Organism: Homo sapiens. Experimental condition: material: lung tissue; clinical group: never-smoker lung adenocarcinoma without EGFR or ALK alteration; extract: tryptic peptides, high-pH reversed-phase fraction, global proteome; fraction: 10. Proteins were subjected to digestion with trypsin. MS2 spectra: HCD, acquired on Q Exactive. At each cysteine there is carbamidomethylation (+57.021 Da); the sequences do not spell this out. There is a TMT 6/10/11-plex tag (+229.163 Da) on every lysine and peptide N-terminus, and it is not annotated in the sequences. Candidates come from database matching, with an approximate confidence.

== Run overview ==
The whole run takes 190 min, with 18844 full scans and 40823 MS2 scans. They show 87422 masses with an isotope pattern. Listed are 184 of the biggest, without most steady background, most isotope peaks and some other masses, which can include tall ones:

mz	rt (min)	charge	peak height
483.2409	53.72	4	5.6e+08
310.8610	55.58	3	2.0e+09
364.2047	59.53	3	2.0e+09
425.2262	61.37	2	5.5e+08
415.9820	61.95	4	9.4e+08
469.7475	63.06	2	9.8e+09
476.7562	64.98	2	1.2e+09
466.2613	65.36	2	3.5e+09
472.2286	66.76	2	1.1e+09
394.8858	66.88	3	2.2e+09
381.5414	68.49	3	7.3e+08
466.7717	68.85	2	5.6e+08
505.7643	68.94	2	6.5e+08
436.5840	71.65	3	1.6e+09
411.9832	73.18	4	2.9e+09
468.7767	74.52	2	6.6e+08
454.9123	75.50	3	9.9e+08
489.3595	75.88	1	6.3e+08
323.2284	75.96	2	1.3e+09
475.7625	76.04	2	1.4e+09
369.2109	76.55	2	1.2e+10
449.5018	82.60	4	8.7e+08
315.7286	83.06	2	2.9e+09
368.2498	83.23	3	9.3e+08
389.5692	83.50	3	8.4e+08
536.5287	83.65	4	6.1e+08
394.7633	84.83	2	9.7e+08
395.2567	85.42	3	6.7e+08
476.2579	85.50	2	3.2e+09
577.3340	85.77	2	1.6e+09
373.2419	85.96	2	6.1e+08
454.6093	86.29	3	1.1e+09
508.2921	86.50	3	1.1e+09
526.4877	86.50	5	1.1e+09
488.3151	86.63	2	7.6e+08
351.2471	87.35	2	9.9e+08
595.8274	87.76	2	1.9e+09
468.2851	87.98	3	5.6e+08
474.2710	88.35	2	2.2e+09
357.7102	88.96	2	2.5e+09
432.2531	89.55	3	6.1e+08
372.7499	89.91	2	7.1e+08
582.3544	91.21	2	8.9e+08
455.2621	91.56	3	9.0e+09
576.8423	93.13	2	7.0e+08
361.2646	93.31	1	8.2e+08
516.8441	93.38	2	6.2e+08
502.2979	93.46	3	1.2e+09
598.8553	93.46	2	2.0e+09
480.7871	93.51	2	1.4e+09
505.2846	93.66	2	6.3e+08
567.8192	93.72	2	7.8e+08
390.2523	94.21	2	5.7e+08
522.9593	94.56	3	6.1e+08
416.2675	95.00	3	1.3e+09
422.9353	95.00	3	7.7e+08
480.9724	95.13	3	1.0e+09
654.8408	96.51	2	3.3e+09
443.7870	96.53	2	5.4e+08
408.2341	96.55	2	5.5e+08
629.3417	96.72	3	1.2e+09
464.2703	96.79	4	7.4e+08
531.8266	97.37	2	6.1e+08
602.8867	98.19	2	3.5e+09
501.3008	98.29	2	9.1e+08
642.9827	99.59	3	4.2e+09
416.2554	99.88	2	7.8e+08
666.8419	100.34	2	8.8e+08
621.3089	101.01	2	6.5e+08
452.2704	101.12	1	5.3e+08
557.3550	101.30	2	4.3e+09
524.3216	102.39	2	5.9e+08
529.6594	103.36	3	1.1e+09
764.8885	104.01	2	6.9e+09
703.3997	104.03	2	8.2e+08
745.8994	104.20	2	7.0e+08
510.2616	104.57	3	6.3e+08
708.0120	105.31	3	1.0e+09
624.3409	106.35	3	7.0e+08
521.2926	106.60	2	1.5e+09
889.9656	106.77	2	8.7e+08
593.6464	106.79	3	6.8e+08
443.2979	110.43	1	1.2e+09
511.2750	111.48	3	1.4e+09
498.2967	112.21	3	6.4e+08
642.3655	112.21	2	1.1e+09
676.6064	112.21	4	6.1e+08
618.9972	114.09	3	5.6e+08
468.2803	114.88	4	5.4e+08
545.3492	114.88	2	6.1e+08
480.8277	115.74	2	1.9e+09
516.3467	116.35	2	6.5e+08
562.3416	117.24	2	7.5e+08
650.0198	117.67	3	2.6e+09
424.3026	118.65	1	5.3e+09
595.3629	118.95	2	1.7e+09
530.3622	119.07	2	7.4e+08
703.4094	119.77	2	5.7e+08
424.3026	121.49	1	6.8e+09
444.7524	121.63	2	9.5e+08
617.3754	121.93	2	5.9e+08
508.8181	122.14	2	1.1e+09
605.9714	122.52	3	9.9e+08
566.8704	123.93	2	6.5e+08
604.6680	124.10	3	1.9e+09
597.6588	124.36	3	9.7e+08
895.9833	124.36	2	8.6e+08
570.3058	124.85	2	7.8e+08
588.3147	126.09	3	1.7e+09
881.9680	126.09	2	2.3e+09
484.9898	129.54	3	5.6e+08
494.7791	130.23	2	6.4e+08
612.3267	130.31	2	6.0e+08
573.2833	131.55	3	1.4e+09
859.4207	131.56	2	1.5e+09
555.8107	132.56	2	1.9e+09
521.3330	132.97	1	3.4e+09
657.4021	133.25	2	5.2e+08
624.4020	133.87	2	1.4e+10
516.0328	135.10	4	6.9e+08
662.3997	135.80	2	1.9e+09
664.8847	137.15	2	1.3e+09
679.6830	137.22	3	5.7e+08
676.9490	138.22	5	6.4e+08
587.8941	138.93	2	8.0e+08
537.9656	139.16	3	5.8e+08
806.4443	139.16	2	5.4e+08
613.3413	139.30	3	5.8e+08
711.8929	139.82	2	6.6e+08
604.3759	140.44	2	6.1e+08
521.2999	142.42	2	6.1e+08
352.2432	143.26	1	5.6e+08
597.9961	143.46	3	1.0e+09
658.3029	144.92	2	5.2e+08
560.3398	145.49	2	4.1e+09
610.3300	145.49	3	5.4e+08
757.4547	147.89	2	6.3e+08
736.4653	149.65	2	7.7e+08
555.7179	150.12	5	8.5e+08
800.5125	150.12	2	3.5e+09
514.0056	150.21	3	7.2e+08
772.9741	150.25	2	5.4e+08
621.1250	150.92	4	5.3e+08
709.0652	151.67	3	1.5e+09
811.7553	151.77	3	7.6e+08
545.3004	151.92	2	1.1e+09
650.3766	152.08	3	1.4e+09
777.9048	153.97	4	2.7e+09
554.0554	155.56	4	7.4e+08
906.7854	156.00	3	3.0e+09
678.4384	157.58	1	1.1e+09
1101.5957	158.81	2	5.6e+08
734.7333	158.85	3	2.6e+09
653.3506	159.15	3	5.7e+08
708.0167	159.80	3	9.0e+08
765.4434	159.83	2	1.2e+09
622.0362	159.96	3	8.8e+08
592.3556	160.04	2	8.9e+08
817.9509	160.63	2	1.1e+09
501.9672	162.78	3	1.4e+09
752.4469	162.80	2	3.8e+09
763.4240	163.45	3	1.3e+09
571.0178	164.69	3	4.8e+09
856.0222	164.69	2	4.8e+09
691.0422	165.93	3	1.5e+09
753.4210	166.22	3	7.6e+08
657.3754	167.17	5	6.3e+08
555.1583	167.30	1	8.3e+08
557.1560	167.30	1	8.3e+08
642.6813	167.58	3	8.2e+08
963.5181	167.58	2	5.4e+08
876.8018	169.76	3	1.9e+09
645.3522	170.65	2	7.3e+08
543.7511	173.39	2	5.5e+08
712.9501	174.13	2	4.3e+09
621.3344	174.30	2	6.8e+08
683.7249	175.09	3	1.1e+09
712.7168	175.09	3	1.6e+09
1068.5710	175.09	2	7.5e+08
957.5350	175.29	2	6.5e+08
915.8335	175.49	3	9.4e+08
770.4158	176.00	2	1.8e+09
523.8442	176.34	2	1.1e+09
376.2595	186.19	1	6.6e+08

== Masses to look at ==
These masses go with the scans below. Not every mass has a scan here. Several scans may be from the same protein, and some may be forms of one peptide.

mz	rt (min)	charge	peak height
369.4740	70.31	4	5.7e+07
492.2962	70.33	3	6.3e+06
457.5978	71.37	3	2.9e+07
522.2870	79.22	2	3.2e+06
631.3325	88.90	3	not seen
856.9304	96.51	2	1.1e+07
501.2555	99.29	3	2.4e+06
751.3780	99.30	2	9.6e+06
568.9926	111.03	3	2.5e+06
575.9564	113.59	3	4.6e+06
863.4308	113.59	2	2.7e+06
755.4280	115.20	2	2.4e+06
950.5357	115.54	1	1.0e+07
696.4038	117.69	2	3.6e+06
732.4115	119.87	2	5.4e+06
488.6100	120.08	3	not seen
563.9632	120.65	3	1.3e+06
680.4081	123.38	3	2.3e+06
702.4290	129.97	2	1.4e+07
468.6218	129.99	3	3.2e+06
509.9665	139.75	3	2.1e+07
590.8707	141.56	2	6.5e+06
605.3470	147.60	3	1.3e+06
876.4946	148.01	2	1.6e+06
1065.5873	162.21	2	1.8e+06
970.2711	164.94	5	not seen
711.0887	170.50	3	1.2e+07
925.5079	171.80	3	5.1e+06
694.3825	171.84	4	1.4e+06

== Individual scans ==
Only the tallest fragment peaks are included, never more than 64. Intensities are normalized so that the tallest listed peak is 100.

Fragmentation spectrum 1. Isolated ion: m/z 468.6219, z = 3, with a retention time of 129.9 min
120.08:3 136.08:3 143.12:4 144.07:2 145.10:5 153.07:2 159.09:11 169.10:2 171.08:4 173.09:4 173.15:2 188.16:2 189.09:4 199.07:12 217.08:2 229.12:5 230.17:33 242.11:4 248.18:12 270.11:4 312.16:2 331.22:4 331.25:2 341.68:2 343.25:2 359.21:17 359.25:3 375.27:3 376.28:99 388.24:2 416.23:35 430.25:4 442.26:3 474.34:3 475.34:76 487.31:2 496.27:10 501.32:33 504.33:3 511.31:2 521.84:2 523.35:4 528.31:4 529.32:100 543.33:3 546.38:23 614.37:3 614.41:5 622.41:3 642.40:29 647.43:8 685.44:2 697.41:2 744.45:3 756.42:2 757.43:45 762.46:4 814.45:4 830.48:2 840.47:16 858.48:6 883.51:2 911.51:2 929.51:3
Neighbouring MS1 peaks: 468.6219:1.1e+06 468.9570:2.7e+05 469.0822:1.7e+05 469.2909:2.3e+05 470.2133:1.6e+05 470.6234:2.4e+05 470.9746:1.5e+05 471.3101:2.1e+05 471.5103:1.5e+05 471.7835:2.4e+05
Suggested sequence: EGLIDTAVK
Reliability: firm, 99%
Protein: DNA-directed RNA polymerase II subunit RPB1 (POLR2A, P24928)
Annotated peaks:
m/z 376.28: y1
m/z 475.34: y2
m/z 546.38: y3
m/z 647.43: y4
m/z 762.46: y5
m/z 359.21: b1
m/z 416.23: b2
m/z 529.32: b3
m/z 642.40: b4
m/z 757.43: b5
m/z 858.48: b6
m/z 929.51: b7
m/z 359.25: y1-NH3
m/z 744.45: y5-H2O
m/z 511.31: b3-H2O
m/z 840.47: b6-H2O
m/z 911.51: b7-H2O
m/z 331.22: a1
m/z 388.24: a2
m/z 501.32: a3
m/z 830.48: a6
m/z 145.10: int(TA-CO)
m/z 173.09: int(TA)
m/z 189.09: int(DT-CO)
m/z 199.07: int(DT-H2O)
m/z 217.08: int(DT)
m/z 229.12: int(ID)
m/z 230.17: tag ion

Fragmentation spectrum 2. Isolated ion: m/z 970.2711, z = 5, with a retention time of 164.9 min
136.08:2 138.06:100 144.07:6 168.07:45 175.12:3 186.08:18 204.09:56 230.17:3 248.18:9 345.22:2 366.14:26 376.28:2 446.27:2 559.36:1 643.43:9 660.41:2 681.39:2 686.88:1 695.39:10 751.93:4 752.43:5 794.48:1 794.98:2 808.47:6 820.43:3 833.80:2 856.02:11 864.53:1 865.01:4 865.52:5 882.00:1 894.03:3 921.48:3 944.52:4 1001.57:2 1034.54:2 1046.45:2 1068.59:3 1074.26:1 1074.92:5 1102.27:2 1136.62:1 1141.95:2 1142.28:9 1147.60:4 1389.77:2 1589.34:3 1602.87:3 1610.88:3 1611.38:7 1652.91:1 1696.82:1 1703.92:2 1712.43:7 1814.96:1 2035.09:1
Suggested sequence: unassigned

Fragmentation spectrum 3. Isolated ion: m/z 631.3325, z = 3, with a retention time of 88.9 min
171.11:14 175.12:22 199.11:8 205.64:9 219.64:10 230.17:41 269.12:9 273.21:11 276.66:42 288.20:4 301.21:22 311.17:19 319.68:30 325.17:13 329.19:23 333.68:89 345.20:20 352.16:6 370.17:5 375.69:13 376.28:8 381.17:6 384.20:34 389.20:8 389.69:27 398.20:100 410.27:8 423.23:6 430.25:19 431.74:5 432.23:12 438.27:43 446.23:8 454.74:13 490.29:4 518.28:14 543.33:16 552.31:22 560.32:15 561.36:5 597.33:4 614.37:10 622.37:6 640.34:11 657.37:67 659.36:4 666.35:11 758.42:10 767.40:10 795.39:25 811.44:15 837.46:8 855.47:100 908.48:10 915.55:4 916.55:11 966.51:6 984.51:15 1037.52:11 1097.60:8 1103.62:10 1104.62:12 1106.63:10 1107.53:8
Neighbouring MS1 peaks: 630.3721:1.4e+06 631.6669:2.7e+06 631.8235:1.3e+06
Suggested sequence: AHNNELEPTPGNTLR
Reliability: firm, 99%
Protein: DNA-directed RNA polymerase II subunit RPB1 (POLR2A, P24928)
Annotated peaks:
m/z 175.12: y1
m/z 288.20: y2
m/z 560.32: y5
m/z 657.37: y6
m/z 329.19: y6(2+)
m/z 758.42: y7
m/z 855.47: y8
m/z 984.51: y9
m/z 1097.60: y10
m/z 301.21: b1
m/z 438.27: b2
m/z 219.64: b2(2+)
m/z 552.31: b3
m/z 276.66: b3(2+)
m/z 666.35: b4
m/z 333.68: b4(2+)
m/z 795.39: b5
m/z 398.20: b5(2+)
m/z 908.48: b6
m/z 454.74: b6(2+)
m/z 1037.52: b7
m/z 640.34: y6-NH3
m/z 837.46: y8-H2O
m/z 966.51: y9-H2O
m/z 325.17: b4-NH3(2+)
m/z 389.20: b5-H2O(2+)
m/z 389.69: b5-NH3(2+)
m/z 446.23: b6-NH3(2+)
m/z 273.21: a1
m/z 410.27: a2
m/z 767.40: a5
m/z 171.11: int(PT-CO)
m/z 199.11: int(PT)
m/z 269.12: int(PGN)
m/z 370.17: int(TPGN)
m/z 230.17: tag ion

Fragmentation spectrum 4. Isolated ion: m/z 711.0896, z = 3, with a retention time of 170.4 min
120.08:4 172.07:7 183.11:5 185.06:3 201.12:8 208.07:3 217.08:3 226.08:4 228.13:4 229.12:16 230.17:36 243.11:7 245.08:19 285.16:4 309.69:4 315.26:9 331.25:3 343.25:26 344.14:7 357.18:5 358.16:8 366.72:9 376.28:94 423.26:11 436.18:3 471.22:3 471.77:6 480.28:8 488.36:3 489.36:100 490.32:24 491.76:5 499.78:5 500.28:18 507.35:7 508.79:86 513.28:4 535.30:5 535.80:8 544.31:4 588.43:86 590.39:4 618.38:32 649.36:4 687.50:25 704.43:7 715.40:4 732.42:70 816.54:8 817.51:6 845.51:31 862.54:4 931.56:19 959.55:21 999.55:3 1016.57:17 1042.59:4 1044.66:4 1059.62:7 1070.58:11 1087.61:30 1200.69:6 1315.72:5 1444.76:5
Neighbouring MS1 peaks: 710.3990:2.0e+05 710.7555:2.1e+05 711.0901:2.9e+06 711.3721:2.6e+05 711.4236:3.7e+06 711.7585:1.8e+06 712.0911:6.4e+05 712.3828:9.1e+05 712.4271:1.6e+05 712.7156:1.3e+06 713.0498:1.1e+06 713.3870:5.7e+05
Suggested sequence: IFQNLNGALDEVVLK
Reliability: firm, 99%
Protein: Multifunctional procollagen lysine hydroxylase and glycosyltransferase LH3 (PLOD3, O60568)
Annotated peaks:
m/z 376.28: y1
m/z 489.36: y2
m/z 588.43: y3
m/z 687.50: y4
m/z 816.54: y5
m/z 931.56: y6
m/z 1044.66: y7
m/z 343.25: b1
m/z 490.32: b2
m/z 618.38: b3
m/z 732.42: b4
m/z 845.51: b5
m/z 959.55: b6
m/z 1016.57: b7
m/z 1087.61: b8
m/z 1200.69: b9
m/z 1315.72: b10
m/z 1444.76: b11
m/z 715.40: b4-NH3
m/z 999.55: b7-NH3
m/z 1070.58: b8-NH3
m/z 315.26: a1
m/z 590.39: a3
m/z 704.43: a4
m/z 817.51: a5
m/z 1059.62: a8
m/z 172.07: int(NG)
m/z 201.12: int(LD-CO)
m/z 217.08: int(DE-CO)
m/z 228.13: int(NL)
m/z 229.12: int(LD)
m/z 243.11: int(QN)
m/z 245.08: int(DE)
m/z 285.16: int(LNG)
m/z 344.14: int(DEV)
m/z 357.18: int(GALD)
m/z 358.16: int(LDE)
m/z 120.08: imm(F)
m/z 230.17: tag ion

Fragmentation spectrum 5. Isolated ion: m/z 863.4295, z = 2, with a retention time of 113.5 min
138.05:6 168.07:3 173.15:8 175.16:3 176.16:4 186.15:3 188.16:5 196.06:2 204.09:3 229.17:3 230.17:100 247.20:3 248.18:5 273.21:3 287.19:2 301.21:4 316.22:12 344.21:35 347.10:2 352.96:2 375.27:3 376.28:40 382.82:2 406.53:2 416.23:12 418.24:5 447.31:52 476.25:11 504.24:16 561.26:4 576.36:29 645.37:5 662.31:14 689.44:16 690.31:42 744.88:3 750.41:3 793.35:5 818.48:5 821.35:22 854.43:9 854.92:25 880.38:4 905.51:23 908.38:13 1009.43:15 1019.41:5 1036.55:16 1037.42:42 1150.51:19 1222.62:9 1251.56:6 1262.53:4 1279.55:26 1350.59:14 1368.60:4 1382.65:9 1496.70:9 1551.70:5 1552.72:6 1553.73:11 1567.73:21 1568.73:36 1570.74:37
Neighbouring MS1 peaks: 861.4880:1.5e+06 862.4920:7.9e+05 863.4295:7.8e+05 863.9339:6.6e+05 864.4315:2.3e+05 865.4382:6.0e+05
Suggested sequence: NCGEMSEIEAK
Reliability: firm, 99%
Protein: Talin-2 (TLN2, Q9Y4G6)
Annotated peaks:
m/z 376.28: y1
m/z 447.31: y2
m/z 576.36: y3
m/z 689.44: y4
m/z 818.48: y5
m/z 905.51: y6
m/z 1036.55: y7
m/z 1222.62: y9
m/z 1382.65: y10
m/z 344.21: b1
m/z 504.24: b2
m/z 561.26: b3
m/z 690.31: b4
m/z 821.35: b5
m/z 908.38: b6
m/z 1037.42: b7
m/z 1150.51: b8
m/z 1279.55: b9
m/z 1350.59: b10
m/z 1019.41: b7-H2O
m/z 1262.53: b9-NH3
m/z 316.22: a1
m/z 476.25: a2
m/z 662.31: a4
m/z 793.35: a5
m/z 880.38: a6
m/z 1009.43: a7
m/z 1251.56: a9
m/z 854.43: precursor-H2O(2+)
m/z 854.92: precursor-NH3(2+)
m/z 347.10: int(CGE)
m/z 230.17: tag ion

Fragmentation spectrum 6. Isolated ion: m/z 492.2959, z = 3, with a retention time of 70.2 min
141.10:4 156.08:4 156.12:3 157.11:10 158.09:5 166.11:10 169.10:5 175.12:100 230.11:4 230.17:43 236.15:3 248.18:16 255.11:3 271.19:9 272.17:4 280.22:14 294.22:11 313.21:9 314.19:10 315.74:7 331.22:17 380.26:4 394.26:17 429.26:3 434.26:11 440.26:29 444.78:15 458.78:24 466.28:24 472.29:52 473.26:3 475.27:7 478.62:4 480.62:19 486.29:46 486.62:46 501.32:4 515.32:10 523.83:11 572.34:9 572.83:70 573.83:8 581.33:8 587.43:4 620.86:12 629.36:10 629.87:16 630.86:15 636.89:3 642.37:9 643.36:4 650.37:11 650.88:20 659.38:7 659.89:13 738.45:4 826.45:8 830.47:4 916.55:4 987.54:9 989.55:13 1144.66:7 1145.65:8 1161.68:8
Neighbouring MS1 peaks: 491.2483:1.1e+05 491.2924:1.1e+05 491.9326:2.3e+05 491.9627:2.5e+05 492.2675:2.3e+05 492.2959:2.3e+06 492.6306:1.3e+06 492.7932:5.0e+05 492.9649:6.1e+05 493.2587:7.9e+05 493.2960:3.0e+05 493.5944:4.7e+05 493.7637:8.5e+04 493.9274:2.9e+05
Suggested sequence: KAEELDRR
Reliability: firm, 98%
Protein: Secretory carrier-associated membrane protein 3 (SCAMP3, O14828)
Annotated peaks:
m/z 175.12: y1
m/z 331.22: y2
m/z 166.11: y2(2+)
m/z 587.43: b1
m/z 294.22: b1(2+)
m/z 394.26: b3(2+)
m/z 916.55: b4
m/z 458.78: b4(2+)
m/z 515.32: b5(2+)
m/z 1144.66: b6
m/z 572.83: b6(2+)
m/z 157.11: y1-H2O
m/z 158.09: y1-NH3
m/z 313.21: y2-H2O
m/z 314.19: y2-NH3
m/z 642.37: b7-NH3(2+)
m/z 486.29: precursor-H2O(3+)
m/z 486.62: precursor-NH3(3+)
m/z 230.17: tag ion

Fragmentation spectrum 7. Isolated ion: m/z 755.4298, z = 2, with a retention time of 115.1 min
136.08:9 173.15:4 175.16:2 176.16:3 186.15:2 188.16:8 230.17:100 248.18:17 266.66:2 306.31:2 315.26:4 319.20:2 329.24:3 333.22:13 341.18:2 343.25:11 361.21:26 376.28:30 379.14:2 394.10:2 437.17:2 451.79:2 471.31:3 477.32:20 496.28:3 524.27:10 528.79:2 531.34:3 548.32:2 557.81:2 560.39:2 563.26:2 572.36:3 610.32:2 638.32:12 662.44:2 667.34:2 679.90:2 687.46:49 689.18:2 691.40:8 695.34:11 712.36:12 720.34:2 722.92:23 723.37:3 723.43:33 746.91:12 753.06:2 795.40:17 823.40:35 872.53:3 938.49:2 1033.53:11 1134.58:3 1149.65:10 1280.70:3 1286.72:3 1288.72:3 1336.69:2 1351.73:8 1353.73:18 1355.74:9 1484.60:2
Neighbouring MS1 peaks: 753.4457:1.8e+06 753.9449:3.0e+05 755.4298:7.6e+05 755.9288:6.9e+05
Suggested sequence: MYNGQPITK
Reliability: firm, 99%
Protein: Protein RCC2 (RCC2, Q9P258)
Annotated peaks:
m/z 376.28: y1
m/z 477.32: y2
m/z 687.46: y4
m/z 872.53: y6
m/z 1149.65: y8
m/z 361.21: b1
m/z 524.27: b2
m/z 638.32: b3
m/z 695.34: b4
m/z 823.40: b5
m/z 1033.53: b7
m/z 1134.58: b8
m/z 333.22: a1
m/z 496.28: a2
m/z 610.32: a3
m/z 795.40: a5
m/z 746.91: precursor-NH3(2+)
m/z 136.08: imm(Y)
m/z 230.17: tag ion

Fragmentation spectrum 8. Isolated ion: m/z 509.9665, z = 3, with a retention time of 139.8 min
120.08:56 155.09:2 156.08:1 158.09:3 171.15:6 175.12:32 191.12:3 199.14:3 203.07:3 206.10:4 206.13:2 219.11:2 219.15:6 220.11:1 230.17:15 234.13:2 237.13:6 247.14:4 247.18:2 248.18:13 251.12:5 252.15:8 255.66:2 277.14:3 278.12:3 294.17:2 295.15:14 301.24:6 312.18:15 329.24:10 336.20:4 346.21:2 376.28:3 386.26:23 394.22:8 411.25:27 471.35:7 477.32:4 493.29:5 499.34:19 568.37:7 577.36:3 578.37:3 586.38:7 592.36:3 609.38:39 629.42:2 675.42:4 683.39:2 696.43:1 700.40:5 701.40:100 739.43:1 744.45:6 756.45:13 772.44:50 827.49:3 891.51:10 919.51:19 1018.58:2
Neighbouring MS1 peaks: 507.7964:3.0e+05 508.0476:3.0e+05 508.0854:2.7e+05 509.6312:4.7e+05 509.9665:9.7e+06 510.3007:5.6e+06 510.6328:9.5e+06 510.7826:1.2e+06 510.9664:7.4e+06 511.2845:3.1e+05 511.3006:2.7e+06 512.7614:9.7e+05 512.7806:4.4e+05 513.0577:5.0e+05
Suggested sequence: VGLSDAFVVVHR
Reliability: firm, 99%
Protein: Plexin domain-containing protein 2 (PLXDC2, Q6UX71)
Annotated peaks:
m/z 175.12: y1
m/z 312.18: y2
m/z 411.25: y3
m/z 206.13: y3(2+)
m/z 255.66: y4(2+)
m/z 609.38: y5
m/z 756.45: y6
m/z 827.49: y7
m/z 329.24: b1
m/z 386.26: b2
m/z 499.34: b3
m/z 586.38: b4
m/z 701.40: b5
m/z 772.44: b6
m/z 919.51: b7
m/z 1018.58: b8
m/z 158.09: y1-NH3
m/z 294.17: y2-H2O
m/z 295.15: y2-NH3
m/z 394.22: y3-NH3
m/z 493.29: y4-NH3
m/z 592.36: y5-NH3
m/z 739.43: y6-NH3
m/z 568.37: b4-H2O
m/z 683.39: b5-H2O
m/z 301.24: a1
m/z 471.35: a3
m/z 744.45: a6
m/z 891.51: a7
m/z 171.15: int(VV-CO)
m/z 191.12: int(AF-CO)
m/z 199.14: int(VV)
m/z 203.07: int(SD)
m/z 219.11: int(AF)
m/z 219.15: int(FV-CO)
m/z 237.13: int(VH)
m/z 247.14: int(FV)
m/z 336.20: int(VVH)
m/z 346.21: int(FVV)
m/z 120.08: imm(F)
m/z 230.17: tag ion

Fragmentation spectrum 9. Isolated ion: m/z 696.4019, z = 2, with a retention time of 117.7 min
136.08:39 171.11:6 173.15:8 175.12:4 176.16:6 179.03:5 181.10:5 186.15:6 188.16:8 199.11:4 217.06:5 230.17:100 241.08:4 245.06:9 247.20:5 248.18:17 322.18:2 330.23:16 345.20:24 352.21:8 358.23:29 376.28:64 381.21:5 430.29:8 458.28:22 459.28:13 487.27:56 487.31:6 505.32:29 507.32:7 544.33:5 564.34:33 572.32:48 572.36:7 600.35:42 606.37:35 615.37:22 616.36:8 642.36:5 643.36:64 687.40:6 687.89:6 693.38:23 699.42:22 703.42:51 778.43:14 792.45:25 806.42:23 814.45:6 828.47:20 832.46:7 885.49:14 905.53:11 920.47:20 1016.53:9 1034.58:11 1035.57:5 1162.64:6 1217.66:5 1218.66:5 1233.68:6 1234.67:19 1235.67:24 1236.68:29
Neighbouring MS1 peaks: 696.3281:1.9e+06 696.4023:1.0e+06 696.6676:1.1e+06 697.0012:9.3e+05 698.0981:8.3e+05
Suggested sequence: QEIVEGMK
Reliability: firm, 99%
Protein: Nicotinamide phosphoribosyltransferase (NAMPT, P43490)
Annotated peaks:
m/z 376.28: y1
m/z 507.32: y2
m/z 564.34: y3
m/z 693.38: y4
m/z 792.45: y5
m/z 905.53: y6
m/z 1034.58: y7
m/z 358.23: b1
m/z 487.27: b2
m/z 600.35: b3
m/z 699.42: b4
m/z 828.47: b5
m/z 885.49: b6
m/z 1016.53: b7
m/z 330.23: a1
m/z 459.28: a2
m/z 572.36: a3
m/z 687.89: precursor-NH3(2+)
m/z 230.17: tag ion

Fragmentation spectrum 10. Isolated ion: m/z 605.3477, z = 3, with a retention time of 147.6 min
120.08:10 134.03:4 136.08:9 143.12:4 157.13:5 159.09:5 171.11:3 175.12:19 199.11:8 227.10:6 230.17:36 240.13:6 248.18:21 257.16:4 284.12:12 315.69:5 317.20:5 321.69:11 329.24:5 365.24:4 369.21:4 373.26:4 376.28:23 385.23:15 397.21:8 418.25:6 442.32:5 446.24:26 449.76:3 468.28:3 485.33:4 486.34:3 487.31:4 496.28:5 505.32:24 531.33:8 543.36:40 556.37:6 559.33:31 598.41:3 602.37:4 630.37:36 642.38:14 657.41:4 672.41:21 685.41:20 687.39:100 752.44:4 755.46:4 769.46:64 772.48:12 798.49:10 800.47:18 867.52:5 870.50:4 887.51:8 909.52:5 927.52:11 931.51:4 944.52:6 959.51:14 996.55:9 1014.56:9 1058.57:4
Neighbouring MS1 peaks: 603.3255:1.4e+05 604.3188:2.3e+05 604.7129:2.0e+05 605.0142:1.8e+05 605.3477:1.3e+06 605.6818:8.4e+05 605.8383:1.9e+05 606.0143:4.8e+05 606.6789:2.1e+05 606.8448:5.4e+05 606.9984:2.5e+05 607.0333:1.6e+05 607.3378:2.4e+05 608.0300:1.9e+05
Suggested sequence: SELAGLSGTPEGLVVR
Reliability: firm, 99%
Protein: Superkiller complex protein 2 (SKIC2, Q15477)
Annotated peaks:
m/z 175.12: y1
m/z 373.26: y3
m/z 486.34: y4
m/z 543.36: y5
m/z 672.41: y6
m/z 769.46: y7
m/z 385.23: y7(2+)
m/z 870.50: y8
m/z 927.52: y9
m/z 1014.56: y10
m/z 317.20: b1
m/z 446.24: b2
m/z 559.33: b3
m/z 630.37: b4
m/z 687.39: b5
m/z 800.47: b6
m/z 887.51: b7
m/z 944.52: b8
m/z 257.16: y2-NH3
m/z 752.44: y7-NH3
m/z 909.52: y9-H2O
m/z 996.55: y10-H2O
m/z 418.25: a2
m/z 531.33: a3
m/z 602.37: a4
m/z 772.48: a6
m/z 143.12: int(GL-CO)
m/z 171.11: int(GL)
m/z 199.11: int(TP)
m/z 227.10: int(PE)
m/z 284.12: int(PEG)
m/z 397.21: int(PEGL)
m/z 496.28: int(PEGLV)
m/z 230.17: tag ion

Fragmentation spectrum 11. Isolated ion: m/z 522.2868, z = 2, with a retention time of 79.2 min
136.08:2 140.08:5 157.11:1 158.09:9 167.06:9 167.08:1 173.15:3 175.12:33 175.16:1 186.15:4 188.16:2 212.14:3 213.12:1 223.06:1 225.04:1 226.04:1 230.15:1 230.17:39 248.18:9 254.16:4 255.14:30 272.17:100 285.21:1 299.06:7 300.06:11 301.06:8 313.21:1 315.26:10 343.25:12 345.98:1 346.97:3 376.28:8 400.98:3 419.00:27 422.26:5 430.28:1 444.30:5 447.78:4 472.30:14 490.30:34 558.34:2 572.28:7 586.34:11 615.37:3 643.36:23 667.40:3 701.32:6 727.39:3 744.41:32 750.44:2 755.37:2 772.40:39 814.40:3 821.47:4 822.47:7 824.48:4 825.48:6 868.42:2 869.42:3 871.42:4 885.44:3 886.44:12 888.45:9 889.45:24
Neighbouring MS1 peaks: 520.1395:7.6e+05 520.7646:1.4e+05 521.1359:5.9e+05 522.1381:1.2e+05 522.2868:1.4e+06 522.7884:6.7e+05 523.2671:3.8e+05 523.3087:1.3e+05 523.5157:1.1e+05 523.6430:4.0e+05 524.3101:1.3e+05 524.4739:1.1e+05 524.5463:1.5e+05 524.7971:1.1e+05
Suggested sequence: LENGEPR
Reliability: firm, 99%
Protein: Receptor-type tyrosine-protein phosphatase F (PTPRF, P10586)
Annotated peaks:
m/z 175.12: y1
m/z 272.17: y2
m/z 572.28: y5
m/z 701.32: y6
m/z 343.25: b1
m/z 472.30: b2
m/z 586.34: b3
m/z 643.36: b4
m/z 772.40: b5
m/z 157.11: y1-H2O
m/z 158.09: y1-NH3
m/z 254.16: y2-H2O
m/z 255.14: y2-NH3
m/z 755.37: b5-NH3
m/z 315.26: a1
m/z 444.30: a2
m/z 558.34: a3
m/z 615.37: a4
m/z 744.41: a5
m/z 230.17: tag ion

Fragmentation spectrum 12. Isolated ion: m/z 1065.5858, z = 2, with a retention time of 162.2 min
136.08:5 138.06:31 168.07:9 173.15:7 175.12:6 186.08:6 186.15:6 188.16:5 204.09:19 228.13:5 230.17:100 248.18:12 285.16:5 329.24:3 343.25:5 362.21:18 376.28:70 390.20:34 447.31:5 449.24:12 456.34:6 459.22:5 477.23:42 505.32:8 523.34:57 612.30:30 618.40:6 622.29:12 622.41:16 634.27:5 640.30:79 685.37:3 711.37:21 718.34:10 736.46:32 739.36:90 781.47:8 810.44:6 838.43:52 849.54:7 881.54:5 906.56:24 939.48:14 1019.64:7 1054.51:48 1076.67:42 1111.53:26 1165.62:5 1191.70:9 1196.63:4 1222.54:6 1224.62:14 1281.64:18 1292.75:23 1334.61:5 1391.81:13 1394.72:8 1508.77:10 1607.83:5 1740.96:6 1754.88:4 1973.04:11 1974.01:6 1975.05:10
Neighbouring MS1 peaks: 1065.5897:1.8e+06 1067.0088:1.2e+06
Suggested sequence: CSYVVTN(+0.98)GLGINVFK
Reliability: firm, 99%
Protein: Nicotinamide phosphoribosyltransferase (NAMPT, P43490)
Annotated peaks:
m/z 376.28: y1
m/z 523.34: y2
m/z 622.41: y3
m/z 736.46: y4
m/z 849.54: y5
m/z 906.56: y6
m/z 1019.64: y7
m/z 1076.67: y8
m/z 1191.70: y9
m/z 1292.75: y10
m/z 1391.81: y11
m/z 1740.96: y14
m/z 390.20: b1
m/z 477.23: b2
m/z 640.30: b3
m/z 739.36: b4
m/z 838.43: b5
m/z 939.48: b6
m/z 1054.51: b7
m/z 1111.53: b8
m/z 1224.62: b9
m/z 1281.64: b10
m/z 1394.72: b11
m/z 1508.77: b12
m/z 1607.83: b13
m/z 459.22: b2-H2O
m/z 622.29: b3-H2O
m/z 362.21: a1
m/z 449.24: a2
m/z 612.30: a3
m/z 711.37: a4
m/z 810.44: a5
m/z 228.13: int(IN)
m/z 285.16: int(GIN)
m/z 136.08: imm(Y)
m/z 230.17: tag ion

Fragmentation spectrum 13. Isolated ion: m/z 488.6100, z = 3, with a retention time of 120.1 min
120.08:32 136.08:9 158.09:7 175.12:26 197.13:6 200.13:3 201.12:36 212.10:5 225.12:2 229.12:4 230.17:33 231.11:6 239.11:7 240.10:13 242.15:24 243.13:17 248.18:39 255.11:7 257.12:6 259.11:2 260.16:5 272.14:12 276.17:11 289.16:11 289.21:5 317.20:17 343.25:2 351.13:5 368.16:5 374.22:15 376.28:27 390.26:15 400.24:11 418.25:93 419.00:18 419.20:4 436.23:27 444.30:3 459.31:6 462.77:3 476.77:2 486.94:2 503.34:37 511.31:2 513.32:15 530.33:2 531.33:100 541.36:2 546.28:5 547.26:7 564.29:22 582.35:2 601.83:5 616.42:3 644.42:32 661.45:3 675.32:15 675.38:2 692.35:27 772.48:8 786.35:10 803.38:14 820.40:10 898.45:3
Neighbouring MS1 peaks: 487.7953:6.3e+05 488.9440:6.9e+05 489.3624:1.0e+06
Suggested sequence: STILQQQFNR
Reliability: firm, 99%
Protein: Talin-2 (TLN2, Q9Y4G6)
Annotated peaks:
m/z 175.12: y1
m/z 289.16: y2
m/z 436.23: y3
m/z 564.29: y4
m/z 692.35: y5
m/z 820.40: y6
m/z 317.20: b1
m/z 418.25: b2
m/z 531.33: b3
m/z 644.42: b4
m/z 772.48: b5
m/z 158.09: y1-NH3
m/z 272.14: y2-NH3
m/z 419.20: y3-NH3
m/z 546.28: y4-H2O
m/z 547.26: y4-NH3
m/z 675.32: y5-NH3
m/z 803.38: y6-NH3
m/z 400.24: b2-H2O
m/z 513.32: b3-H2O
m/z 289.21: a1
m/z 390.26: a2
m/z 503.34: a3
m/z 616.42: a4
m/z 242.15: int(LQ)
m/z 257.12: int(QQ)
m/z 120.08: imm(F)
m/z 230.17: tag ion

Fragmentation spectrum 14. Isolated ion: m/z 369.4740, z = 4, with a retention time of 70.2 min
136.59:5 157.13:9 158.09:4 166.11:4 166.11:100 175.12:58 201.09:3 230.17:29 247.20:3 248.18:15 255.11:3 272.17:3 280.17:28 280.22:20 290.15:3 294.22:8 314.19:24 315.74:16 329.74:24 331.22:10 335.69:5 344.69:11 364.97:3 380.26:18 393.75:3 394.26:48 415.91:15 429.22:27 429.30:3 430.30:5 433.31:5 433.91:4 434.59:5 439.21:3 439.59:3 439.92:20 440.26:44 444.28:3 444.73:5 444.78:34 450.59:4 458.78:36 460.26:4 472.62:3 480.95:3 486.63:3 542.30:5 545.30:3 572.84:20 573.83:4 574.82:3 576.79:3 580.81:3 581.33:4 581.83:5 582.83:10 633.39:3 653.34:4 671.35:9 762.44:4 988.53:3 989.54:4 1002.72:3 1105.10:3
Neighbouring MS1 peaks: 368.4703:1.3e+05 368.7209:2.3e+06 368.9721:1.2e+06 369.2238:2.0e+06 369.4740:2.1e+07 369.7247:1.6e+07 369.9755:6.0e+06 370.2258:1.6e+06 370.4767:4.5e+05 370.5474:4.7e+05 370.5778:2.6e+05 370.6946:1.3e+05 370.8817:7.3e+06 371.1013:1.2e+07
The same neutral mass as scan 6, at another charge and at about the same time. Recurring here: that scan's b1(2+), b3(2+), b4(2+), b6(2+), y1, y2 and y2(2+).
Suggested sequence: KAEELDRR
Reliability: firm, 99%
Protein: Secretory carrier-associated membrane protein 3 (SCAMP3, O14828)
Annotated peaks:
m/z 175.12: y1
m/z 331.22: y2
m/z 166.11: y2(2+)
m/z 280.17: y4(2+)
m/z 344.69: y5(2+)
m/z 444.73: y7(2+)
m/z 294.22: b1(2+)
m/z 329.74: b2(2+)
m/z 394.26: b3(2+)
m/z 458.78: b4(2+)
m/z 572.84: b6(2+)
m/z 158.09: y1-NH3
m/z 314.19: y2-NH3
m/z 429.22: y3-NH3
m/z 542.30: y4-NH3
m/z 671.35: y5-NH3
m/z 335.69: y5-H2O(2+)
m/z 364.97: precursor-H2O(4+)
m/z 201.09: int(AE)
m/z 230.17: tag ion

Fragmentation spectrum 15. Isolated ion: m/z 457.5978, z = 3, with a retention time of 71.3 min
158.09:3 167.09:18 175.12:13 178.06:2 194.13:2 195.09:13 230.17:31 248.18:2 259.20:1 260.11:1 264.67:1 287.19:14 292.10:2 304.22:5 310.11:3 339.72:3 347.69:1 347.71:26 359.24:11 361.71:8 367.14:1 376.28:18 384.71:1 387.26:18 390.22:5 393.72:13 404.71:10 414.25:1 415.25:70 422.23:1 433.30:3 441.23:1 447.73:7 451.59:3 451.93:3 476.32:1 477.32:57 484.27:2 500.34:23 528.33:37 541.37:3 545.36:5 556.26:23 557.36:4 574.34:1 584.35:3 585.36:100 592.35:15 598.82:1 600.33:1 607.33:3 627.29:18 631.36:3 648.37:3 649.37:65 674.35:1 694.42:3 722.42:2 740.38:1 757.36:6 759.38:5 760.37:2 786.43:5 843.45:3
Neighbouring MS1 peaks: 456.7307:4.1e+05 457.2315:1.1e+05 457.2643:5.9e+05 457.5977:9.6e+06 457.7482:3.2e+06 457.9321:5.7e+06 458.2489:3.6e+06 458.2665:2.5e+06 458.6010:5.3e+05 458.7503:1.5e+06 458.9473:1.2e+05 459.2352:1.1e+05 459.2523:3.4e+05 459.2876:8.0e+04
Suggested sequence: GQLGHGDTK
Reliability: firm, 99%
Protein: Protein RCC2 (RCC2, Q9P258)
Annotated peaks:
m/z 376.28: y1
m/z 477.32: y2
m/z 592.35: y3
m/z 649.37: y4
m/z 786.43: y5
m/z 393.72: y5(2+)
m/z 843.45: y6
m/z 422.23: y6(2+)
m/z 287.19: b1
m/z 415.25: b2
m/z 528.33: b3
m/z 585.36: b4
m/z 722.42: b5
m/z 361.71: b5(2+)
m/z 390.22: b6(2+)
m/z 447.73: b7(2+)
m/z 574.34: y3-H2O
m/z 631.36: y4-H2O
m/z 384.71: y5-H2O(2+)
m/z 259.20: a1
m/z 387.26: a2
m/z 500.34: a3
m/z 557.36: a4
m/z 694.42: a5
m/z 451.59: precursor-H2O(3+)
m/z 167.09: int(GH-CO)
m/z 195.09: int(GH)
m/z 310.11: int(HGD)
m/z 367.14: int(GHGD)
m/z 230.17: tag ion
m/z 451.93: precursor-H2O(3+) iso1

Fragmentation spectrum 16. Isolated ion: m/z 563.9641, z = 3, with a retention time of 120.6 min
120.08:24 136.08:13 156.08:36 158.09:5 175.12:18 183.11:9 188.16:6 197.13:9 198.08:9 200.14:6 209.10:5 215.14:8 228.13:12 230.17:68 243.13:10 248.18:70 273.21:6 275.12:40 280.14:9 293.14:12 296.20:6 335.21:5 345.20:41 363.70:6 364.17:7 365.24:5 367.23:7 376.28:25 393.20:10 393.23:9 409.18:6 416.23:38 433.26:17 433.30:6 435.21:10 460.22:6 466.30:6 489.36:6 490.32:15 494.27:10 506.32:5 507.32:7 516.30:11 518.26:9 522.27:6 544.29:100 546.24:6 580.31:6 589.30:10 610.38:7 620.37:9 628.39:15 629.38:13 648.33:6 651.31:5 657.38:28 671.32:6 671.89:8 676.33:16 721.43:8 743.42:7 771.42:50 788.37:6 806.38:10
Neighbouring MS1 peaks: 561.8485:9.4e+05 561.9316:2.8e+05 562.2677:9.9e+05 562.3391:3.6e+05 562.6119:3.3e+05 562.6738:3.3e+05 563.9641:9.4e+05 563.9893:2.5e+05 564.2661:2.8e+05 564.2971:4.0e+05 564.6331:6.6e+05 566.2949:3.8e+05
Suggested sequence: N(+0.98)AQLNIELEAAHH
Reliability: firm, 99%
Protein: Nicotinamide phosphoribosyltransferase (NAMPT, P43490)
Annotated peaks:
m/z 156.08: y1
m/z 293.14: y2
m/z 364.17: y3
m/z 435.21: y4
m/z 806.38: y7
m/z 345.20: b1
m/z 416.23: b2
m/z 544.29: b3
m/z 657.38: b4
m/z 771.42: b5
m/z 275.12: y2-H2O
m/z 546.24: y5-H2O
m/z 788.37: y7-H2O
m/z 516.30: a3
m/z 629.38: a4
m/z 743.42: a5
m/z 280.14: int(AAH)
m/z 409.18: int(EAAH)
m/z 230.17: tag ion

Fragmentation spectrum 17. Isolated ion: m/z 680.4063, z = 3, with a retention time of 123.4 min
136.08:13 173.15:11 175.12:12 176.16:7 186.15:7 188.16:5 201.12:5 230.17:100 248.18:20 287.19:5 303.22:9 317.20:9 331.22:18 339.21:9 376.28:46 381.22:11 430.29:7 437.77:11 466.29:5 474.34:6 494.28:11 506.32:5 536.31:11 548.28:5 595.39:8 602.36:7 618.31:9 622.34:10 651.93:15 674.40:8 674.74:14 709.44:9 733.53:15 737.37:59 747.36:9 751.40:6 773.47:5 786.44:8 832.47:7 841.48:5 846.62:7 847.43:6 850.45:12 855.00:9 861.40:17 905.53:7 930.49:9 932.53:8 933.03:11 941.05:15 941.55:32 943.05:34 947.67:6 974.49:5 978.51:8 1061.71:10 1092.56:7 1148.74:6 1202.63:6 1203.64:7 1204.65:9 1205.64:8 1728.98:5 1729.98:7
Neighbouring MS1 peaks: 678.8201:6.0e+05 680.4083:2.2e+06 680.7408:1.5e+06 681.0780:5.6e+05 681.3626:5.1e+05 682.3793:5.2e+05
Suggested sequence: TYQDIQNTIKK
Reliability: firm, 99%
Protein: DNA-directed RNA polymerase II subunit RPB1 (POLR2A, P24928)
Annotated peaks:
m/z 376.28: y1
m/z 733.53: y2
m/z 846.62: y3
m/z 947.67: y4
m/z 474.34: y4(2+)
m/z 1061.71: y5
m/z 595.39: y6(2+)
m/z 651.93: y7(2+)
m/z 709.44: y8(2+)
m/z 773.47: y9(2+)
m/z 855.00: y10(2+)
m/z 331.22: b1
m/z 494.28: b2
m/z 622.34: b3
m/z 737.37: b4
m/z 850.45: b5
m/z 978.51: b6
m/z 1092.56: b7
m/z 832.47: b10(2+)
m/z 303.22: a1
m/z 466.29: a2
m/z 674.40: precursor-H2O(3+)
m/z 674.74: precursor-NH3(3+)
m/z 136.08: imm(Y)
m/z 230.17: tag ion

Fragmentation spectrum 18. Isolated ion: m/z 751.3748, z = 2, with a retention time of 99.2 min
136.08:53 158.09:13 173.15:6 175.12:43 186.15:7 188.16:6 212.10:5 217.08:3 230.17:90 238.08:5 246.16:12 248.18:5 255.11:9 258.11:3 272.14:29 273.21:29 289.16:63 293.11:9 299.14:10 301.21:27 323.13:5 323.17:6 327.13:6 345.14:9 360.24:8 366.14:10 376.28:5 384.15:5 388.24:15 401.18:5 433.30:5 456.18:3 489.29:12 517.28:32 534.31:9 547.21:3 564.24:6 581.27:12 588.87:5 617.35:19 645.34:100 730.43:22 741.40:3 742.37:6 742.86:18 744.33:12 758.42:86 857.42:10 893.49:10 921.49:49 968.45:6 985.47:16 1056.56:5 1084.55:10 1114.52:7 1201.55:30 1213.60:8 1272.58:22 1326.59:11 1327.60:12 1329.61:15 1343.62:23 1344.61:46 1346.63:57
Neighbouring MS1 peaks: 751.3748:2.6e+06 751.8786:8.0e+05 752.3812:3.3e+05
Suggested sequence: ASEQIYYENR
Reliability: firm, 99%
Protein: Anthrax toxin receptor 1 (ANTXR1, Q9H6X2)
Annotated peaks:
m/z 175.12: y1
m/z 289.16: y2
m/z 581.27: y4
m/z 744.33: y5
m/z 857.42: y6
m/z 985.47: y7
m/z 1114.52: y8
m/z 1201.55: y9
m/z 301.21: b1
m/z 388.24: b2
m/z 517.28: b3
m/z 645.34: b4
m/z 758.42: b5
m/z 921.49: b6
m/z 1084.55: b7
m/z 1213.60: b8
m/z 158.09: y1-NH3
m/z 272.14: y2-NH3
m/z 401.18: y3-NH3
m/z 564.24: y4-NH3
m/z 968.45: y7-NH3
m/z 741.40: b5-NH3
m/z 273.21: a1
m/z 360.24: a2
m/z 489.29: a3
m/z 617.35: a4
m/z 730.43: a5
m/z 893.49: a6
m/z 1056.56: a7
m/z 742.37: precursor-H2O(2+)
m/z 742.86: precursor-NH3(2+)
m/z 217.08: int(SE)
m/z 258.11: int(EQ)
m/z 293.11: int(YE)
m/z 299.14: int(YY-CO)
m/z 327.13: int(YY)
m/z 345.14: int(SEQ)
m/z 456.18: int(YYE)
m/z 136.08: imm(Y)
m/z 230.17: tag ion

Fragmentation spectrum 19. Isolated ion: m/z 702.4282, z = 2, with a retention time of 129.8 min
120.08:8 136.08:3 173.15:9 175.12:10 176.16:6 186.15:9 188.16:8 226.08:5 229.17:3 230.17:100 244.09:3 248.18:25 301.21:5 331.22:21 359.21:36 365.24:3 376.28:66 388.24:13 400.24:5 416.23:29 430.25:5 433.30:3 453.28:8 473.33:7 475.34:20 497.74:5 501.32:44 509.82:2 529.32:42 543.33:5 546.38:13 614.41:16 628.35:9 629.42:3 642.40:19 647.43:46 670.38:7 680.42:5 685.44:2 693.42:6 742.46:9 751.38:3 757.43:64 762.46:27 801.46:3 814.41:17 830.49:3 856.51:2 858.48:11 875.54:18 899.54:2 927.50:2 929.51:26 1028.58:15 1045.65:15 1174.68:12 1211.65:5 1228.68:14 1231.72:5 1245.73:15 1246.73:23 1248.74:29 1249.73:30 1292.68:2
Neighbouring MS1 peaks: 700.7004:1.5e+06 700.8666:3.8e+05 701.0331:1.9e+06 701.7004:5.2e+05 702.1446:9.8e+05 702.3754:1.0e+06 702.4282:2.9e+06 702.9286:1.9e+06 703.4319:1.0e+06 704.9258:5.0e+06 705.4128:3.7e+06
Same neutral mass as scan 1, in a different charge state and at about the same time. Shared peaks include scan 1's b5, b6, b7, y1, y2, y3, y4 and y5.
Suggested sequence: EGLIDTAVK
Reliability: firm, 99%
Protein: DNA-directed RNA polymerase II subunit RPB1 (POLR2A, P24928)
Annotated peaks:
m/z 376.28: y1
m/z 475.34: y2
m/z 546.38: y3
m/z 647.43: y4
m/z 762.46: y5
m/z 875.54: y6
m/z 1045.65: y8
m/z 359.21: b1
m/z 416.23: b2
m/z 529.32: b3
m/z 642.40: b4
m/z 757.43: b5
m/z 858.48: b6
m/z 929.51: b7
m/z 1028.58: b8
m/z 629.42: y4-H2O
m/z 331.22: a1
m/z 388.24: a2
m/z 501.32: a3
m/z 614.41: a4
m/z 830.49: a6
m/z 693.42: precursor-H2O(2+)
m/z 230.17: tag ion

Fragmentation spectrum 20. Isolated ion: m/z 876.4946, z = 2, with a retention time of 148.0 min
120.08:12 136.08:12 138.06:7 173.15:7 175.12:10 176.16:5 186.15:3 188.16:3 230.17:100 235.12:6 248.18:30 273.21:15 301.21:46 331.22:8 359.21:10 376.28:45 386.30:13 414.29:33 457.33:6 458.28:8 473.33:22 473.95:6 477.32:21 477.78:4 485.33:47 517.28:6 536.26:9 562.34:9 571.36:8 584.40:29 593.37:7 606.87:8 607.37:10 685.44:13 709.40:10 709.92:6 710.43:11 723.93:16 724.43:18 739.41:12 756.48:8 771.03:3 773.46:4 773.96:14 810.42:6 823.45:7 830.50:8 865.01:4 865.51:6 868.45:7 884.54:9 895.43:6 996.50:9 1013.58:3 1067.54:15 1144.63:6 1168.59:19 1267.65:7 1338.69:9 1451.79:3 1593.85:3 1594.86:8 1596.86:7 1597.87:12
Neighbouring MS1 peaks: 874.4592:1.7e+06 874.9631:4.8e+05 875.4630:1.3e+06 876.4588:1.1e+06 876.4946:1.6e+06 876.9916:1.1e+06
Suggested sequence: AIAVTAQEMMTK
Reliability: firm, 99%
Protein: Talin-2 (TLN2, Q9Y4G6)
Annotated peaks:
m/z 376.28: y1
m/z 477.32: y2
m/z 739.41: y4
m/z 868.45: y5
m/z 996.50: y6
m/z 1067.54: y7
m/z 1168.59: y8
m/z 1267.65: y9
m/z 1338.69: y10
m/z 1451.79: y11
m/z 301.21: b1
m/z 414.29: b2
m/z 485.33: b3
m/z 584.40: b4
m/z 685.44: b5
m/z 756.48: b6
m/z 884.54: b7
m/z 1013.58: b8
m/z 1144.63: b9
m/z 273.21: a1
m/z 386.30: a2
m/z 457.33: a3
m/z 230.17: tag ion

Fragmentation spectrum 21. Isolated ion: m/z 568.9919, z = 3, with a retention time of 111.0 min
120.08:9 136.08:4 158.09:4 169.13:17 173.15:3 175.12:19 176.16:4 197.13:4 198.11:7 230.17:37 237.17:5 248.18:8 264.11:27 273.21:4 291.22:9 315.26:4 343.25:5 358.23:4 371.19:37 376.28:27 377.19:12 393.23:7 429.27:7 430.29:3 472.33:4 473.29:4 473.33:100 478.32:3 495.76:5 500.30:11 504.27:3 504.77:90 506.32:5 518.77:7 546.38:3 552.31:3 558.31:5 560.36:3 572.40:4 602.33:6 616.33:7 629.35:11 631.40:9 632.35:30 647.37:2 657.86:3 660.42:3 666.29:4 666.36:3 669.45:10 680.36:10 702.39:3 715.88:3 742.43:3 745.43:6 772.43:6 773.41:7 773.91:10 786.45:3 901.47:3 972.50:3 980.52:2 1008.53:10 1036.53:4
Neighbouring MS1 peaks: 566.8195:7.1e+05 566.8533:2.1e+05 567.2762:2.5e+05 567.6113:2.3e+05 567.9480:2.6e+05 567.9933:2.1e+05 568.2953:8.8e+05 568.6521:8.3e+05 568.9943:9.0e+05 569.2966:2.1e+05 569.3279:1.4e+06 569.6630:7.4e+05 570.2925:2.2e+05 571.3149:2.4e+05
Suggested sequence: QAAFREGLEQAVR selected as M+1
Reliability: good, 90%
Protein: Putative hydroxypyruvate isomerase (HYI, Q5T013)
Annotated peaks:
m/z 175.12: y1
m/z 473.29: y4
m/z 602.33: y5
m/z 772.43: y7
m/z 901.47: y8
m/z 358.23: b1
m/z 429.27: b2
m/z 500.30: b3
m/z 647.37: b4
m/z 616.33: b9(2+)
m/z 680.36: b10(2+)
m/z 715.88: b11(2+)
m/z 158.09: y1-NH3
m/z 786.45: b5-NH3
m/z 393.23: b5-H2O(2+)
m/z 972.50: b7-NH3
m/z 120.08: imm(F)
m/z 230.17: tag ion

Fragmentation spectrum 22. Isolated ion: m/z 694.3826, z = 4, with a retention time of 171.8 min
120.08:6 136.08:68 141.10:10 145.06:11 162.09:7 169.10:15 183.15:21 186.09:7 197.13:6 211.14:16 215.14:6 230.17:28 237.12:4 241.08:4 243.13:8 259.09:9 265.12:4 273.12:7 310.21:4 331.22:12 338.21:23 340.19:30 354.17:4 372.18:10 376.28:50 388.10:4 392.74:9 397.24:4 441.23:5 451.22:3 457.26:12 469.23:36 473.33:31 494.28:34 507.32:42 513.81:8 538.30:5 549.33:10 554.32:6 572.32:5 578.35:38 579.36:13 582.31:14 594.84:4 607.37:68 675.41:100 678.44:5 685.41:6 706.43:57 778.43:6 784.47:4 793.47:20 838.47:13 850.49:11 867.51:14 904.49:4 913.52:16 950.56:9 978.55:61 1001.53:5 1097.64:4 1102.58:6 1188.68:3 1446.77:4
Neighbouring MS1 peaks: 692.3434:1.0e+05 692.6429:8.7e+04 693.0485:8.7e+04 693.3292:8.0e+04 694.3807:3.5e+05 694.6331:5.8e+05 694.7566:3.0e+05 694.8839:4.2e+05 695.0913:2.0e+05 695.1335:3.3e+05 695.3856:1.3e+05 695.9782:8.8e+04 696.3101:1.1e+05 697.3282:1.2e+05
Suggested sequence: TYLVSGQPLEEIITYYPAMK
Reliability: firm, 99%
Protein: Prostaglandin E synthase 2 (PTGES2, Q9H7Z7)
Annotated peaks:
m/z 376.28: y1
m/z 507.32: y2
m/z 578.35: y3
m/z 675.41: y4
m/z 338.21: y4(2+)
m/z 838.47: y5
m/z 1001.53: y6
m/z 1102.58: y7
m/z 331.22: b1
m/z 494.28: b2
m/z 607.37: b3
m/z 706.43: b4
m/z 793.47: b5
m/z 850.49: b6
m/z 978.55: b7
m/z 1188.68: b9
m/z 1446.77: b11
m/z 579.36: a3
m/z 678.44: a4
m/z 950.56: a7
m/z 141.10: int(PA-CO)
m/z 145.06: int(SG)
m/z 169.10: int(PA)
m/z 183.15: int(PL-CO)
m/z 186.09: int(GQ)
m/z 197.13: int(IT-H2O)
m/z 211.14: int(PL)
m/z 215.14: int(IT)
m/z 237.12: int(TY-CO)
m/z 241.08: int(EE-H2O)
m/z 243.13: int(LE)
m/z 259.09: int(EE)
m/z 265.12: int(TY)
m/z 273.12: int(SGQ)
m/z 340.19: int(PLE)
m/z 354.17: int(LEE-H2O)
m/z 372.18: int(LEE)
m/z 457.26: int(EIIT)
m/z 469.23: int(PLEE)
m/z 582.31: int(PLEEI)
m/z 136.08: imm(Y)
m/z 230.17: tag ion

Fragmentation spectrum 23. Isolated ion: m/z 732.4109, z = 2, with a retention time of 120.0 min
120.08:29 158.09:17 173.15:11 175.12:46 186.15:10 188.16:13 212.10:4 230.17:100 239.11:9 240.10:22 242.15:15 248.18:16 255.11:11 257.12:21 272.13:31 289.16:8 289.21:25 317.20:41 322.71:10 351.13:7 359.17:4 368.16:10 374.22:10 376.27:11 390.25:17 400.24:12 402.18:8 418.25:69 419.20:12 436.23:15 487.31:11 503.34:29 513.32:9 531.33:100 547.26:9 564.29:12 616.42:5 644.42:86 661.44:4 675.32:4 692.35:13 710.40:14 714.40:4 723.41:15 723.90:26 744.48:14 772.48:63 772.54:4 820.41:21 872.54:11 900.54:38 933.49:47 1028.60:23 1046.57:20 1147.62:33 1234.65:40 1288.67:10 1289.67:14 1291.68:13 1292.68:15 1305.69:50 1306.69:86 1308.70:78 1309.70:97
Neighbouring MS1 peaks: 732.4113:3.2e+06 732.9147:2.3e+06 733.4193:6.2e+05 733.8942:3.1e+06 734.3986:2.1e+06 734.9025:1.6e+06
Same neutral mass as scan 13, at another charge and at about the same time. Recurring here: scan 13's b4, b5, y1, y2, y3, y4, y5 and y6.
Suggested sequence: STILQQQFNR
Reliability: firm, 99%
Protein: Talin-2 (TLN2, Q9Y4G6)
Annotated peaks:
m/z 175.12: y1
m/z 289.16: y2
m/z 436.23: y3
m/z 564.29: y4
m/z 692.35: y5
m/z 820.41: y6
m/z 933.49: y7
m/z 1046.57: y8
m/z 1147.62: y9
m/z 317.20: b1
m/z 418.25: b2
m/z 531.33: b3
m/z 644.42: b4
m/z 772.48: b5
m/z 900.54: b6
m/z 1028.60: b7
m/z 158.09: y1-NH3
m/z 272.13: y2-NH3
m/z 419.20: y3-NH3
m/z 547.26: y4-NH3
m/z 675.32: y5-NH3
m/z 400.24: b2-H2O
m/z 513.32: b3-H2O
m/z 289.21: a1
m/z 390.25: a2
m/z 503.34: a3
m/z 616.42: a4
m/z 744.48: a5
m/z 872.54: a6
m/z 723.41: precursor-H2O(2+)
m/z 723.90: precursor-NH3(2+)
m/z 242.15: int(LQ)
m/z 257.12: int(QQ)
m/z 120.08: imm(F)
m/z 230.17: tag ion

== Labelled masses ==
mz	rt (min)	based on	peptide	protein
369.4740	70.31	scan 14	KAEELDRR	SCAMP3
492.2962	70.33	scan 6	KAEELDRR	SCAMP3
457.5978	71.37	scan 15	GQLGHGDTK	RCC2
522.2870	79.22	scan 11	LENGEPR	PTPRF
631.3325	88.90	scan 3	AHNNELEPTPGNTLR	POLR2A
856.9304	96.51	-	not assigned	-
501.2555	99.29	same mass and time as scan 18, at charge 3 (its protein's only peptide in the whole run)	ASEQIYYENR	ANTXR1 (rests on one peptide)
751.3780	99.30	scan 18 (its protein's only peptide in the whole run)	ASEQIYYENR	ANTXR1 (rests on one peptide)
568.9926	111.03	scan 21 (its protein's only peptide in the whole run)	QAAFREGLEQAVR selected as M+1	HYI (rests on one peptide)
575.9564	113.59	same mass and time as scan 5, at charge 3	NCGEMSEIEAK	TLN2
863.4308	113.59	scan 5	NCGEMSEIEAK	TLN2
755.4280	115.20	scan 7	MYNGQPITK	RCC2
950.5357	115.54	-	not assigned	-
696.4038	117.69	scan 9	QEIVEGMK	NAMPT
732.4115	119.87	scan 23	STILQQQFNR	TLN2
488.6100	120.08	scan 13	STILQQQFNR	TLN2
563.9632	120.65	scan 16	N(+0.98)AQLNIELEAAHH	NAMPT
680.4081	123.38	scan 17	TYQDIQNTIKK	POLR2A
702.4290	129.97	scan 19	EGLIDTAVK	POLR2A
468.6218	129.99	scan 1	EGLIDTAVK	POLR2A
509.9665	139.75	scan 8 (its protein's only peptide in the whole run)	VGLSDAFVVVHR	PLXDC2 (rests on one peptide)
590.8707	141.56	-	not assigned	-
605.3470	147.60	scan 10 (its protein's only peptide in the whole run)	SELAGLSGTPEGLVVR	SKIC2 (rests on one peptide)
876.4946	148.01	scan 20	AIAVTAQEMMTK	TLN2
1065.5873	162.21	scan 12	CSYVVTN(+0.98)GLGINVFK	NAMPT
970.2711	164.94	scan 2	not assigned	-
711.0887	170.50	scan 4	IFQNLNGALDEVVLK	PLOD3
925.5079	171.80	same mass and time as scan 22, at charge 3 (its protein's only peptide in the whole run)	TYLVSGQPLEEIITYYPAMK	PTGES2 (rests on one peptide)
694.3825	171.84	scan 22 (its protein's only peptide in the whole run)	TYLVSGQPLEEIITYYPAMK	PTGES2 (rests on one peptide)

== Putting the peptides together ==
- Scans 1, 3, 17 and 19: 3 peptides of DNA-directed RNA polymerase II subunit RPB1 (POLR2A, P24928). These scans cover residues 698-708, 720-734 and 845-853 of its 1970 residues.
- Scans 5, 13, 20 and 23: 3 peptides of Talin-2 (TLN2, Q9Y4G6). These scans cover residues 288-298, 432-441 and 1864-1875 of its 2542 residues.
- Scans 7 and 15: 2 peptides of Protein RCC2 (RCC2, Q9P258). These scans cover residues 180-188 and 250-258 of its 522 residues.
- Scans 9, 12 and 16: 3 peptides of Nicotinamide phosphoribosyltransferase (NAMPT, P43490). These scans cover residues 362-369, 401-415 and 479-491 of its 491 residues.